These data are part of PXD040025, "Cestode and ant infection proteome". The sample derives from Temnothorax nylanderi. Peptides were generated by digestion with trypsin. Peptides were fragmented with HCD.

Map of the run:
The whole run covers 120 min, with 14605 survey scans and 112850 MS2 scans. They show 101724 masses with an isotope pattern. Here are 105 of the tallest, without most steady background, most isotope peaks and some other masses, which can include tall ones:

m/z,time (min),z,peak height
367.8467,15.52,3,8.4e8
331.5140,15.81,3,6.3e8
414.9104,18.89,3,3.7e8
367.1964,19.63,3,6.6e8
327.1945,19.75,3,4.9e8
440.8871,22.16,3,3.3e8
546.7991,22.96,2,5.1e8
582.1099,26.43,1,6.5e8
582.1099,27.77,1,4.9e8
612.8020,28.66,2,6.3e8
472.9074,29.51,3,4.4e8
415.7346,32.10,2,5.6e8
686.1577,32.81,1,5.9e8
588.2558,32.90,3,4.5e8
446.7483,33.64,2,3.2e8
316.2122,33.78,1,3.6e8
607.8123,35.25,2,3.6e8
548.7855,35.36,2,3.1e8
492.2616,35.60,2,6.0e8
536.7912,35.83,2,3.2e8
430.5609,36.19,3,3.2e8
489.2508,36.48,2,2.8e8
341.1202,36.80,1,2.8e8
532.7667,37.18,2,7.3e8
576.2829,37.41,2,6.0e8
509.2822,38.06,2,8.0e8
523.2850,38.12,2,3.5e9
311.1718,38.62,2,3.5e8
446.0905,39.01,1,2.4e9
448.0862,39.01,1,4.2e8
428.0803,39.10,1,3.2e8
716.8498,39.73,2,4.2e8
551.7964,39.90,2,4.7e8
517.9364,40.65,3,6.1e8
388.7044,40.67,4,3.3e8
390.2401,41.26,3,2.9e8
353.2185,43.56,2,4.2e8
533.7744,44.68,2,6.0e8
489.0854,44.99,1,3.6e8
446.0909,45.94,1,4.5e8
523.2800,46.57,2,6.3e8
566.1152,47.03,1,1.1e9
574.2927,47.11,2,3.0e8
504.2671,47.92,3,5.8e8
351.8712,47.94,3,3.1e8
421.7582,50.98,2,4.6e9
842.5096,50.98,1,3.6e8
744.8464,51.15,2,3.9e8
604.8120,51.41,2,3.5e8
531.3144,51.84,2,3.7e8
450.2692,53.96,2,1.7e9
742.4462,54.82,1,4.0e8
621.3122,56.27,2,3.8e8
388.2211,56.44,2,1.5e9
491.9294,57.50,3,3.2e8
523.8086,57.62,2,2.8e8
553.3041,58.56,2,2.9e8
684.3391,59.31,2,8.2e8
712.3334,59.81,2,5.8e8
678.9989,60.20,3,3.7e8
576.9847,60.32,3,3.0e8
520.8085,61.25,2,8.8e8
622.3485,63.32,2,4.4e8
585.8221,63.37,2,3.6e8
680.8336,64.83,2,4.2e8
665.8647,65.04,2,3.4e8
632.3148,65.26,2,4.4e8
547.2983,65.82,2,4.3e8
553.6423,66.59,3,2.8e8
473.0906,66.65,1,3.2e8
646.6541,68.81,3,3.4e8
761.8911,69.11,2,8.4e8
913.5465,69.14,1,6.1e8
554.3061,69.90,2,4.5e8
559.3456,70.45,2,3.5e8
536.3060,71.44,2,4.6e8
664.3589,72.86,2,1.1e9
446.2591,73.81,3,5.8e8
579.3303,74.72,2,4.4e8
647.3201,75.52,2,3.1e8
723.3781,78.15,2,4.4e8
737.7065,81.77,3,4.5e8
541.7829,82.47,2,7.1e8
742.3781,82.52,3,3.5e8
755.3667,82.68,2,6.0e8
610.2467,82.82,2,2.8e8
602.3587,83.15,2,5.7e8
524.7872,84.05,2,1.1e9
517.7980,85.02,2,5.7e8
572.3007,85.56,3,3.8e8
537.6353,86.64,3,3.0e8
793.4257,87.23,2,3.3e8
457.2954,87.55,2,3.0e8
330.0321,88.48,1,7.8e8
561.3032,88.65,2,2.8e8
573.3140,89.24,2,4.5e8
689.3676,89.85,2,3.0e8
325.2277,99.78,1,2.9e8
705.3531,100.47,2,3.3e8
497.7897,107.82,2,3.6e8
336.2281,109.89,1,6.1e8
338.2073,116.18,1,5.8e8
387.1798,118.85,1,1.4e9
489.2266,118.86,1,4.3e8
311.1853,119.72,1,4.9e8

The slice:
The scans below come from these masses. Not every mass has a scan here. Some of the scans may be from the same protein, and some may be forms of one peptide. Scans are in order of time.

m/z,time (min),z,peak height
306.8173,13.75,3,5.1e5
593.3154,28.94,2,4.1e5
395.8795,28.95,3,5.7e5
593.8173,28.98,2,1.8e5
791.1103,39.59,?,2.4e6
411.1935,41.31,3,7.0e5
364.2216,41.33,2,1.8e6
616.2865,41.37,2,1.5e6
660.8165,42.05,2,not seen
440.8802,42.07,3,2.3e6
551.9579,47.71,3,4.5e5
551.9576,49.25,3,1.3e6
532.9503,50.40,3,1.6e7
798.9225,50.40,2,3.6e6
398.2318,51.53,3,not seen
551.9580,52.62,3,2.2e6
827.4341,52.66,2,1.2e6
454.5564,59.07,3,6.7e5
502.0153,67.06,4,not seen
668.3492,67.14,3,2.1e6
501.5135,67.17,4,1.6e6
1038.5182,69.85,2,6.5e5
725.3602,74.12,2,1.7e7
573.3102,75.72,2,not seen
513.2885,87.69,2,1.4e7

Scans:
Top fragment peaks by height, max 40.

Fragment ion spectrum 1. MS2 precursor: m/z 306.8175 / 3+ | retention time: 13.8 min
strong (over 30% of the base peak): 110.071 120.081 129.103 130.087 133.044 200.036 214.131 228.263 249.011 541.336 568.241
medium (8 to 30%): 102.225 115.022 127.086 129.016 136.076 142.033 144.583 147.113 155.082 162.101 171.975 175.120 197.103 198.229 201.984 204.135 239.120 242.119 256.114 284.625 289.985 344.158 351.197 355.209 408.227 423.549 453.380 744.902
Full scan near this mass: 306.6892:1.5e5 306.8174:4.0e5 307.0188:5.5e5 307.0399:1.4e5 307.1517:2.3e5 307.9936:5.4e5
Explained peaks: 147.113: y1 +K | 204.135: y2 +G | 408.227: y4 +GF | 214.131: b2 +GR | 256.114: b4²⁺ +HC[+57.0215] | 568.241: b5 +G | 284.625: b5²⁺ | 129.103: y1-H2O | 130.087: y1-NH3 | 197.103: b2-NH3 | 110.071: imm. H | 120.081: imm. F | 133.044: imm. C(cam)
Suggested sequence: GRHC[+57.0215]GFGK
Chance of being right: 0.99

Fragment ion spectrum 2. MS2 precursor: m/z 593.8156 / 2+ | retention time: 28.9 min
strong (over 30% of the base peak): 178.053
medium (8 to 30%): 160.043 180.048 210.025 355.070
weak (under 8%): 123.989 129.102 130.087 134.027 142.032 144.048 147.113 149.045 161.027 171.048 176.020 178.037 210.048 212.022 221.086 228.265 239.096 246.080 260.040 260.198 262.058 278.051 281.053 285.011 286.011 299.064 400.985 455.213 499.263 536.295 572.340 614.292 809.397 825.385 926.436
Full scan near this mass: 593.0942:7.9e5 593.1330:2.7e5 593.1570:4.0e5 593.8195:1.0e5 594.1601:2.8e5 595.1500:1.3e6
Explained peaks: 147.113: y1 +K | 260.198: y2 +I | 572.340: y5 +PNT | 499.263: b4 | 614.292: b5 +D | 825.385: b7 +PN | 926.436: b8 +T | 129.102: y1-H2O | 130.087: y1-NH3
Suggested sequence: DLRNDPNTIK isolated at M+1
Chance of being right: 0.85

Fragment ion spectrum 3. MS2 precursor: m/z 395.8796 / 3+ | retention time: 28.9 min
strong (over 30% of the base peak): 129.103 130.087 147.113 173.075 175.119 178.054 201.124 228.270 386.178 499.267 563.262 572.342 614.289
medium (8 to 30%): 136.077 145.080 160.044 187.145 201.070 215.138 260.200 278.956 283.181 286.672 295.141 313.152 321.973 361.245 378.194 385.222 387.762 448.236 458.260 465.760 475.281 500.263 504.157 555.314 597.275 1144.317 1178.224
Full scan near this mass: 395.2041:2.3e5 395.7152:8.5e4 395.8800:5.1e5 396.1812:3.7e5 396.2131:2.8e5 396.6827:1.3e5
Explained peaks: 147.113: y1 +K | 260.200: y2 +I | 361.245: y3 +T | 475.281: y4 +N | 572.342: y5 +P | 286.672: y5²⁺ | 385.222: b3 +DLR | 499.267: b4 +N | 614.289: b5 +D | 129.103: y1-H2O | 130.087: y1-NH3 | 458.260: y4-NH3 | 555.314: y5-NH3 | 201.124: a2 | 295.141: int PNT-H2O | 313.152: int PNT | 386.178: int RND
Suggested sequence: DLRNDPNTIK
Chance of being right: 0.99

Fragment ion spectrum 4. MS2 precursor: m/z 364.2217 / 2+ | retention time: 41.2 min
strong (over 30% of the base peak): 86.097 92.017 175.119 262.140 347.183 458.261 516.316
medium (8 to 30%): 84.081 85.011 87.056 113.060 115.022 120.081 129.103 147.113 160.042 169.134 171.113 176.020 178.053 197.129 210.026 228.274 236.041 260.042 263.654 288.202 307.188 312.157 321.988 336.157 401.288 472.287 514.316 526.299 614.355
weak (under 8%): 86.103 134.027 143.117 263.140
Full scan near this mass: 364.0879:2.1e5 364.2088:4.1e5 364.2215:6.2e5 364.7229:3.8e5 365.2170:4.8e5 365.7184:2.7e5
Explained peaks: 147.113: y1 +K | 262.140: y2 +D | 458.261: y4 +PV | 614.355: y6 +GV | 171.113: b2 +LG | 129.103: y1-H2O | 143.117: a2 | 312.157: int PVD | 84.081: imm. K-NH3 | 86.097: imm. L/I
Suggested sequence: LGVPVDK
Chance of being right: 0.98

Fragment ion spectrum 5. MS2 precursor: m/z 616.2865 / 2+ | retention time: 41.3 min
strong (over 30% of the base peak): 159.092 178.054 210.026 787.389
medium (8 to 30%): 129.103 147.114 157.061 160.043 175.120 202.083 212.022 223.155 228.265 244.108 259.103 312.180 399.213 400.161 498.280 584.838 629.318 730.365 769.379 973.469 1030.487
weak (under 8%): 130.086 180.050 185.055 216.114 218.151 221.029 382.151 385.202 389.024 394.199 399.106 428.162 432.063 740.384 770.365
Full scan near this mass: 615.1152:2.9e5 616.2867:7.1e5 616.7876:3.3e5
Explained peaks: 175.120: y1 +R | 312.180: y2 +H | 399.213: y3 +S | 498.280: y4 +V | 629.318: y5 +M | 730.365: y6 +T | 787.389: y7 +G | 394.199: y7²⁺ | 973.469: y8 +W | 1030.487: y9 +G | 202.083: b2 +SN | 259.103: b3 +G | 769.379: y7-H2O | 770.365: y7-NH3 | 185.055: b2-NH3 | 428.162: b4-NH3 | 216.114: int GW-CO | 244.108: int GW | 159.092: imm. W
Suggested sequence: SNGWGTMVSHR
Chance of being right: 0.99

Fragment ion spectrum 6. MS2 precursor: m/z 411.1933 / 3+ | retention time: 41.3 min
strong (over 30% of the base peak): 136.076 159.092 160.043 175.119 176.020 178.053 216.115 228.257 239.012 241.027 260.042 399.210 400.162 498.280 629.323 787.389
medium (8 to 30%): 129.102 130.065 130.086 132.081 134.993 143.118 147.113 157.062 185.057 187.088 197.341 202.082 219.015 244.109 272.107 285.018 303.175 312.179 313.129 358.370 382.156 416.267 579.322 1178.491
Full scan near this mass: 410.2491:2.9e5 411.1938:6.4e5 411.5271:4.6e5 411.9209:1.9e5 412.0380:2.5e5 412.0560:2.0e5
Same neutral mass as scan 5, in a different charge state and at about the same time. Recurring here: that scan's b2, y1, y2, y3, y4, y5 and y7.
Explained peaks: 175.119: y1 +R | 312.179: y2 +H | 399.210: y3 +S | 498.280: y4 +V | 629.323: y5 +M | 787.389: y7 +GT | 202.082: b2 +SN | 185.057: b2-NH3 | 159.092: imm. W
Suggested sequence: SNGWGTMVSHR
Chance of being right: 0.99

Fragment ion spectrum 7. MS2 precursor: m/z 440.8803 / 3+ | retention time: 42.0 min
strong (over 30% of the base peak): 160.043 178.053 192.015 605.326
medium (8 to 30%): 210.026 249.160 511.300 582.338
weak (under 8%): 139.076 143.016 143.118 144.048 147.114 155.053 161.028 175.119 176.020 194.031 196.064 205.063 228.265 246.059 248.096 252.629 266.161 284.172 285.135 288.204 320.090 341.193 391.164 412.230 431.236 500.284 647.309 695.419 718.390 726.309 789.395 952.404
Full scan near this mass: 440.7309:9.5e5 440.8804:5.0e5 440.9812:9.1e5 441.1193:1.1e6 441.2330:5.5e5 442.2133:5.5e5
Explained peaks: 147.114: y1 +K | 284.172: y2 +H | 431.236: y3 +F | 647.309: y5 +SE | 789.395: y7 +AA | 266.161: y2-H2O | 143.118: a2
Suggested sequence: IGM[+15.9949]DVAASEFHK
Chance of being right: 0.90

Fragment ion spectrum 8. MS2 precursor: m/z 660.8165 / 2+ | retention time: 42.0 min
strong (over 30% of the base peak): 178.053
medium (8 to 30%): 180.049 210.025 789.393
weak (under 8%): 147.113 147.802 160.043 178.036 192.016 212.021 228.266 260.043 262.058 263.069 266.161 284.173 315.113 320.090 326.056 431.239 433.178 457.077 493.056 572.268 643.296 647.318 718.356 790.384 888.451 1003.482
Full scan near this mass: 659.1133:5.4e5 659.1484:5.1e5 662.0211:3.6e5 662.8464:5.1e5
Same neutral mass as scan 7, in a different charge state and at about the same time. Recurring here: scan 7's y1, y2, y3, y5 and y7.
Explained peaks: 147.113: y1 +K | 284.173: y2 +H | 431.239: y3 +F | 647.318: y5 +SE | 718.356: y6 +A | 789.393: y7 +A | 1003.482: y9 +DV | 433.178: b4 | 266.161: y2-H2O
Suggested sequence: IGM[+15.9949]DVAASEFHK
Chance of being right: 0.90

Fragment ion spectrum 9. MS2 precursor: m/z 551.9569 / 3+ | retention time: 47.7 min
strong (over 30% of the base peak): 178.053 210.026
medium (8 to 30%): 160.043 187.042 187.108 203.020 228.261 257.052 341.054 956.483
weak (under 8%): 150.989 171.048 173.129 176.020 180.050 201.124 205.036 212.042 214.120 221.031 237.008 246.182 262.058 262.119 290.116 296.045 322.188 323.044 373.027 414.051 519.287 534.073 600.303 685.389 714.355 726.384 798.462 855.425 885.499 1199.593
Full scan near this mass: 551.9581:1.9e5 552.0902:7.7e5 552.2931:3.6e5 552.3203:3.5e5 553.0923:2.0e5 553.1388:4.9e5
Explained peaks: 726.384: y6 | 855.425: y7 +E | 956.483: y8 +T | 1199.593: y11 +GSV | 600.303: y11²⁺ | 214.120: b2 +VN
Suggested sequence: VNQIGSVTESINAH[+57.0215]K
Chance of being right: 0.35

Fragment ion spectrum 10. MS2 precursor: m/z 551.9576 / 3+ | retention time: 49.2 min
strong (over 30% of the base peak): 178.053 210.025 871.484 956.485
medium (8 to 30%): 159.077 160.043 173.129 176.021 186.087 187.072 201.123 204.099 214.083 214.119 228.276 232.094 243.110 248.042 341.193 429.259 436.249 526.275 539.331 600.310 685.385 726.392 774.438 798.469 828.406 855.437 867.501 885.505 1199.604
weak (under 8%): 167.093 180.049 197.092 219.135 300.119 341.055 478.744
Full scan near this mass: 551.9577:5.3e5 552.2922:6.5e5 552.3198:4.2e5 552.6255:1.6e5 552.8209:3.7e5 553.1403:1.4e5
Explained peaks: 341.193: y2 +H[+57.0215]K | 526.275: y4 +NA | 726.392: y6 +SI | 855.437: y7 +E | 956.485: y8 +T | 478.744: y8²⁺ | 1199.604: y11 +GSV | 600.310: y11²⁺ | 214.119: b2 +VN | 197.092: b2-NH3
Suggested sequence: VNQIGSVTESINAH[+57.0215]K
Chance of being right: 0.75

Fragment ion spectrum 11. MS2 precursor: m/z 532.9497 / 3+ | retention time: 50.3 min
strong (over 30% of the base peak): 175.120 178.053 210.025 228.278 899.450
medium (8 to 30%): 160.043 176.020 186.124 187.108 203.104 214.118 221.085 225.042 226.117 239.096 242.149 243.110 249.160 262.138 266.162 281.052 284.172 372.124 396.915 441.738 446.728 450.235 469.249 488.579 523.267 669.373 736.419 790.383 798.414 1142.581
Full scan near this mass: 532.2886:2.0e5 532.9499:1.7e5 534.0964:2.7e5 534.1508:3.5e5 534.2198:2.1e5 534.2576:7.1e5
Explained peaks: 284.172: y2 +HK | 469.249: y4 +NA | 669.373: y6 +SI | 798.414: y7 +E | 899.450: y8 +T | 450.235: y8²⁺ | 1142.581: y11 +GSV | 214.118: b2 +VN | 266.162: y2-H2O | 186.124: a2
Suggested sequence: VNQIGSVTESINAHK
Chance of being right: 0.99

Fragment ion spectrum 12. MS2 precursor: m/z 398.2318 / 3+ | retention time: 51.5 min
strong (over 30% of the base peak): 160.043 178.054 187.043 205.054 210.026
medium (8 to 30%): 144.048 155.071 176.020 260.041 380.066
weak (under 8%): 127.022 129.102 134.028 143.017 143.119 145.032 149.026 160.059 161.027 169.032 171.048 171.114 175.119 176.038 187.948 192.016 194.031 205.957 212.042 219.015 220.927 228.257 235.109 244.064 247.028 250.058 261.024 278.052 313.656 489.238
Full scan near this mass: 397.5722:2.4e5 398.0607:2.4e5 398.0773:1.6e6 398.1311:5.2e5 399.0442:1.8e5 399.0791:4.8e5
Explained peaks: 175.119: y1 +R | 489.238: y4 +GEQ | 313.656: y5²⁺ +H | 171.114: b2 +LG | 143.119: a2
Suggested sequence: LGIAVIHGEQR
Chance of being right: 0.90

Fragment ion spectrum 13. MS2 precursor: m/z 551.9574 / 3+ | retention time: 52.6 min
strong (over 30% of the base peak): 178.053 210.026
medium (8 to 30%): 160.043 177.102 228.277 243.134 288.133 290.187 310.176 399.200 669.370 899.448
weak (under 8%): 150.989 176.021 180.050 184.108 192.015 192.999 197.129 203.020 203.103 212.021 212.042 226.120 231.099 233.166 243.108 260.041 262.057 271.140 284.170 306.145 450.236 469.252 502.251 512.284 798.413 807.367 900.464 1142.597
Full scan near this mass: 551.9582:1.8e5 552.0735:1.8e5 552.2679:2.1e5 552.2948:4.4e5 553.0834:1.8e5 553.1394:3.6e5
Explained peaks: 284.170: y2 +HK | 469.252: y4 +NA | 669.370: y6 +SI | 798.413: y7 +E | 899.448: y8 +T | 450.236: y8²⁺ | 1142.597: y11 +GSV | 271.140: b2 +[+57.0215]-VN | 399.200: b3 +Q | 512.284: b4 +I
Suggested sequence: [+57.0215]-VNQIGSVTESINAHK
Chance of being right: 0.40

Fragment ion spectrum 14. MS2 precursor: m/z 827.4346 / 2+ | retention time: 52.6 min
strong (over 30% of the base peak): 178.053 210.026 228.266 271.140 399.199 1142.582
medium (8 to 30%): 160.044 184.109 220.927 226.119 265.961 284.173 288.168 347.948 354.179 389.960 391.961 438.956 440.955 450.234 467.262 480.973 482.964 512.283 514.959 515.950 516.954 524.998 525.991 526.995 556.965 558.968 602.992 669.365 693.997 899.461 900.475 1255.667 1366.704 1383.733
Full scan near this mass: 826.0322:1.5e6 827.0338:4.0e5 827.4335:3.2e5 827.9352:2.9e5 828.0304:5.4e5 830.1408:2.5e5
Explained peaks: 284.173: y2 +HK | 669.365: y6 | 899.461: y8 +TE | 450.234: y8²⁺ | 1142.582: y11 +GSV | 1255.667: y12 +I | 1383.733: y13 +Q | 271.140: b2 +[+57.0215]-VN | 399.199: b3 +Q | 512.283: b4 +I | 1366.704: y13-NH3
Suggested sequence: [+57.0215]-VNQIGSVTESINAHK
Chance of being right: 0.35

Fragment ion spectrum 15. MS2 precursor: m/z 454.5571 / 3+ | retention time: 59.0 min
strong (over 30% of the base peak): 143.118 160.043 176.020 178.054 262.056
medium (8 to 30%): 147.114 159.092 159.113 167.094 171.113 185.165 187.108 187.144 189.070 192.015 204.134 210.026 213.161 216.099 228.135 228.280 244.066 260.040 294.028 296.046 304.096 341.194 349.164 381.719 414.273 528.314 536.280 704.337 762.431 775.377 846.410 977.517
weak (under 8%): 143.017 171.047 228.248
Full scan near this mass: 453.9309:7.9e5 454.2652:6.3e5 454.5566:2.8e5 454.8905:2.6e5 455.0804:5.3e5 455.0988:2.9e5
Explained peaks: 147.114: y1 +K | 341.194: y2 +H[+57.0215] | 704.337: y5 +SEF | 775.377: y6 +A | 846.410: y7 +A | 171.113: b2 +IG | 143.118: a2 | 304.096: int GMD
Suggested sequence: IGMDVAASEFH[+57.0215]K
Chance of being right: 0.65
Next best: IGMDVAASEFHK[+57.0215] (prob. 0.05)
Localization is not certain.

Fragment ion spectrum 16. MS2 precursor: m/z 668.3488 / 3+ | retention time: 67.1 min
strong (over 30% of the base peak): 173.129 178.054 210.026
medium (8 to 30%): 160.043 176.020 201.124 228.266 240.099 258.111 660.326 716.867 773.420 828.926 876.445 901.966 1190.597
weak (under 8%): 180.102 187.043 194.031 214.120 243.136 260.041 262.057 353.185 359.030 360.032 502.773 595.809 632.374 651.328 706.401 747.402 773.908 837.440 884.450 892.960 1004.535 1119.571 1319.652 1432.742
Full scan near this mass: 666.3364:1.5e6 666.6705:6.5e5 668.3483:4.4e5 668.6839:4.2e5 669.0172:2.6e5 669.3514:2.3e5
Explained peaks: 632.374: y5 | 747.402: y6 +D | 876.445: y7 +E | 1004.535: y8 +K | 502.773: y8²⁺ | 1119.571: y9 +D | 1190.597: y10 +A | 595.809: y10²⁺ | 1319.652: y11 +E | 660.326: y11²⁺ | 1432.742: y12 +L | 716.867: y12²⁺ | 773.420: y13²⁺ +I | 837.440: y14²⁺ +Q | 901.966: y15²⁺ +E | 201.124: b2 +SI | 651.328: y11-H2O²⁺ | 828.926: y14-NH3²⁺ | 892.960: y15-H2O²⁺ | 173.129: a2 | 240.099: int EQ-H2O | 243.136: int IE | 258.111: int EQ
Suggested sequence: SIEQILEADKEDESLRK
Chance of being right: 0.99

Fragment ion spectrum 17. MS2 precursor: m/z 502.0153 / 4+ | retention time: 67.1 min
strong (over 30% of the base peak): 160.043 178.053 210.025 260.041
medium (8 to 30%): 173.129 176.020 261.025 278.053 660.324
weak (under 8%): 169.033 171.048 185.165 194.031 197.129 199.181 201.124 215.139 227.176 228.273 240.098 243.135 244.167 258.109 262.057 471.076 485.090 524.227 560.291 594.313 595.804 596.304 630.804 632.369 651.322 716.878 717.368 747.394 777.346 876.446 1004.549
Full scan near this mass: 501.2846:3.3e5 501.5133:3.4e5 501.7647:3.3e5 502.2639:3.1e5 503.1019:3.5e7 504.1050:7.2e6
Explained peaks: 632.369: y5 | 747.394: y6 +D | 876.446: y7 +E | 1004.549: y8 +K | 560.291: y9²⁺ +D | 595.804: y10²⁺ +A | 660.324: y11²⁺ +E | 716.878: y12²⁺ +L | 201.124: b2 +SI | 651.322: y11-H2O²⁺ | 173.129: a2 | 596.304: y10²⁺+i
Suggested sequence: SIEQILEADKEDESLRK isolated at M+2
Chance of being right: 0.99

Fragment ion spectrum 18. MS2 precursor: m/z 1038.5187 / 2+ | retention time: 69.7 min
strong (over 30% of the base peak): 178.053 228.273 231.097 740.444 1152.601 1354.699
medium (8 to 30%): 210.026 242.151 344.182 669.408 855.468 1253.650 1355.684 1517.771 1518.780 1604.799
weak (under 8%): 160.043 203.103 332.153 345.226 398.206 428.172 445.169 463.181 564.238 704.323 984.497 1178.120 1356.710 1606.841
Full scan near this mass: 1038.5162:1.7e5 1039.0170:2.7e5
Explained peaks: 345.226: y3 +VAR | 669.408: y7 | 740.444: y8 +A | 855.468: y9 +D | 984.497: y10 +E | 1152.601: y12 +PA | 1253.650: y13 +T | 1354.699: y14 +T | 1517.771: y15 +Y | 1604.799: y16 +S | 231.097: b2 +TE | 344.182: b3 +I | 704.323: b6-H2O | 203.103: a2 | 242.151: int IQ | 1518.780: y15+i
Suggested sequence: TEIQSYTTPAEDAPAGVVAR
Chance of being right: 0.99

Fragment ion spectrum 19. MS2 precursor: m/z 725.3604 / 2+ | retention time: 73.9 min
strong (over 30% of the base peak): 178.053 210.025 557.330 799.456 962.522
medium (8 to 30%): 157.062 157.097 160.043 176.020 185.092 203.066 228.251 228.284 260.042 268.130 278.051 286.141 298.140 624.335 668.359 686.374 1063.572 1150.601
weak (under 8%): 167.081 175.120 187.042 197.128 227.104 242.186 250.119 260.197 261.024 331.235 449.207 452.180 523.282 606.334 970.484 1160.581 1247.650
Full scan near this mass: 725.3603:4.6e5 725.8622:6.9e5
Explained peaks: 260.197: y2 +LK | 331.235: y3 +A | 557.330: y5 +PE | 686.374: y6 +E | 799.456: y7 +L | 962.522: y8 +Y | 1063.572: y9 +T | 1150.601: y10 +S | 1247.650: y11 +P | 624.335: y11²⁺ | 203.066: b2 +SD | 242.186: y2-H2O | 668.359: y6-H2O | 523.282: y9-H2O²⁺ | 157.097: int PS-CO | 167.081: int PS-H2O | 185.092: int PS | 227.104: int EP | 268.130: int PST-H2O | 286.141: int PST | 298.140: int PEA | 449.207: int PSTY
Suggested sequence: SDPSTYLEPEALK
Chance of being right: 0.99

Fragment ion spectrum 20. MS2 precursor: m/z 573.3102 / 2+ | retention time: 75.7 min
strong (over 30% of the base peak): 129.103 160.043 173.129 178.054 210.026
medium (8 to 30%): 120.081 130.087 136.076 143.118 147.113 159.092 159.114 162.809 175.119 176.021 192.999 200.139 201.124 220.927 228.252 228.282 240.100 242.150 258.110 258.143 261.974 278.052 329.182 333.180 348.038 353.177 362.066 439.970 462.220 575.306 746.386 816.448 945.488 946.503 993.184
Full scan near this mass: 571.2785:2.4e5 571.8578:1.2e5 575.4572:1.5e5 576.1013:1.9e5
Relative to scan 16, the neutral mass is about 857.42 Da lighter. Shared peaks include that scan's b2. Shifted by that mass: scan 16's y8 to 147.113 (y1 here), y10 to 333.180 (y3 here).
Explained peaks: 147.113: y1 +K | 333.180: y3 +AD | 462.220: y4 +E | 575.306: y5 +L | 816.448: y7 +QI | 945.488: y8 +E | 201.124: b2 +SI | 129.103: y1-H2O | 130.087: y1-NH3 | 173.129: a2
Suggested sequence: SIEQILEADK
Chance of being right: 0.90

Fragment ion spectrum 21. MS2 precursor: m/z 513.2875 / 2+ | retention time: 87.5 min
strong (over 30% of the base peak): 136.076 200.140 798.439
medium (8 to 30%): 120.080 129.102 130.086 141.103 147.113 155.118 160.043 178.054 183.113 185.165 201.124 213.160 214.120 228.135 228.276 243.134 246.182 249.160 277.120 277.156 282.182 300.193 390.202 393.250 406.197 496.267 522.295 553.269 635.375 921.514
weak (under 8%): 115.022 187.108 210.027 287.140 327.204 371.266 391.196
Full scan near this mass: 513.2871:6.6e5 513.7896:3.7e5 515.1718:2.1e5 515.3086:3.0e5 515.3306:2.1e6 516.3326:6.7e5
Explained peaks: 147.113: y1 +K | 246.182: y2 +V | 393.250: y3 +F | 522.295: y4 +E | 635.375: y5 +L | 798.439: y6 +Y | 228.135: b2 +NL | 391.196: b3 +Y | 129.102: y1-H2O | 130.086: y1-NH3 | 200.140: a2 | 243.134: int LE | 249.160: int LY-CO | 277.120: int EF | 277.156: int LY | 390.202: int LEF | 406.197: int YLE | 553.269: int YLEF | 120.080: imm. F | 136.076: imm. Y
Suggested sequence: NLYLEFVK
Chance of being right: 0.99

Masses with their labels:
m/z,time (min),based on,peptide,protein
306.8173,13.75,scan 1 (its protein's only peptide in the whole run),GRHC[+57.0215]GFGK,Ribosomal protein L19 (A0A6J1QKY6) (rests on one peptide)
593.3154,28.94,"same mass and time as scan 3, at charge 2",DLRNDPNTIK,Ras-like GTP-binding protein Rho1 isoform X1 (A0A6J1QMQ1)
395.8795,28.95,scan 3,DLRNDPNTIK,Ras-like GTP-binding protein Rho1 isoform X1 (A0A6J1QMQ1)
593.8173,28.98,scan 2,DLRNDPNTIK isolated at M+1,Ras-like GTP-binding protein Rho1 isoform X1 (A0A6J1QMQ1)
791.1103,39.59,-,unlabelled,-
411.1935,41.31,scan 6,SNGWGTMVSHR,Enolase (A0A4S2KN80)
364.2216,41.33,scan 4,LGVPVDK,Rho GDP-dissociation inhibitor 3 (A0A4S2L5D3)
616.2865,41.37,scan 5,SNGWGTMVSHR,Enolase (A0A4S2KN80)
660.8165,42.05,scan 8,IGM[+15.9949]DVAASEFHK,Enolase (A0A4S2KN80)
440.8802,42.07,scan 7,IGM[+15.9949]DVAASEFHK,Enolase (A0A4S2KN80)
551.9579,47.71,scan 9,VNQIGSVTESINAH[+57.0215]K (only a guess),"Enolase (A0A4S2KN80), if the peptide is right"
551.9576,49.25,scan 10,VNQIGSVTESINAH[+57.0215]K (uncertain),"Enolase (A0A4S2KN80), if the peptide is right"
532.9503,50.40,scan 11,VNQIGSVTESINAHK,Enolase (A0A4S2KN80)
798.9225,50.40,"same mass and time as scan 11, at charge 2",VNQIGSVTESINAHK,Enolase (A0A4S2KN80)
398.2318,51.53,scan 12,LGIAVIHGEQR,Rho GDP-dissociation inhibitor 3 (A0A4S2L5D3)
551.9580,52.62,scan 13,[+57.0215]-VNQIGSVTESINAHK (only a guess),"Enolase (A0A4S2KN80), if the peptide is right"
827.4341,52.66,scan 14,[+57.0215]-VNQIGSVTESINAHK (only a guess),"Enolase (A0A4S2KN80), if the peptide is right"
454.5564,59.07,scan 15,IGMDVAASEFH[+57.0215]K (uncertain),"Enolase (A0A4S2KN80), if the peptide is right"
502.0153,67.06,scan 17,SIEQILEADKEDESLRK isolated at M+2,Rho GDP-dissociation inhibitor 3 (A0A4S2L5D3)
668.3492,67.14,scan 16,SIEQILEADKEDESLRK,Rho GDP-dissociation inhibitor 3 (A0A4S2L5D3)
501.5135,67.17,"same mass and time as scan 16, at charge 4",SIEQILEADKEDESLRK,Rho GDP-dissociation inhibitor 3 (A0A4S2L5D3)
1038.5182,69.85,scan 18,TEIQSYTTPAEDAPAGVVAR,Rho GDP-dissociation inhibitor 3 (A0A4S2L5D3)
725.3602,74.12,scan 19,SDPSTYLEPEALK,Enolase (A0A4S2KN80)
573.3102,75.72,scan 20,SIEQILEADK,Rho GDP-dissociation inhibitor 3 (A0A4S2L5D3)
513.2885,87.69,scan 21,NLYLEFVK,Enolase (A0A4S2KN80)

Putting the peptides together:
- Scans 4, 12, 16, 17, 18 and 20: 5 peptides of Rho GDP-dissociation inhibitor 3 (DBV15_07281, A0A4S2L5D3, Temnothorax longispinosus). These scans cover residues 216-226, 1249-1265, 1353-1359 and 1371-1390 of its 1422 residues.
- Scans 5, 6, 7, 8, 11, 19 and 21: 5 peptides of Enolase (DBV15_03131, A0A4S2KN80, Temnothorax longispinosus). These scans cover residues 288-299, 312-332, 391-405 and 409-419 of its 480 residues. Scans 9, 10, 13, 14 and 15 may belong here too.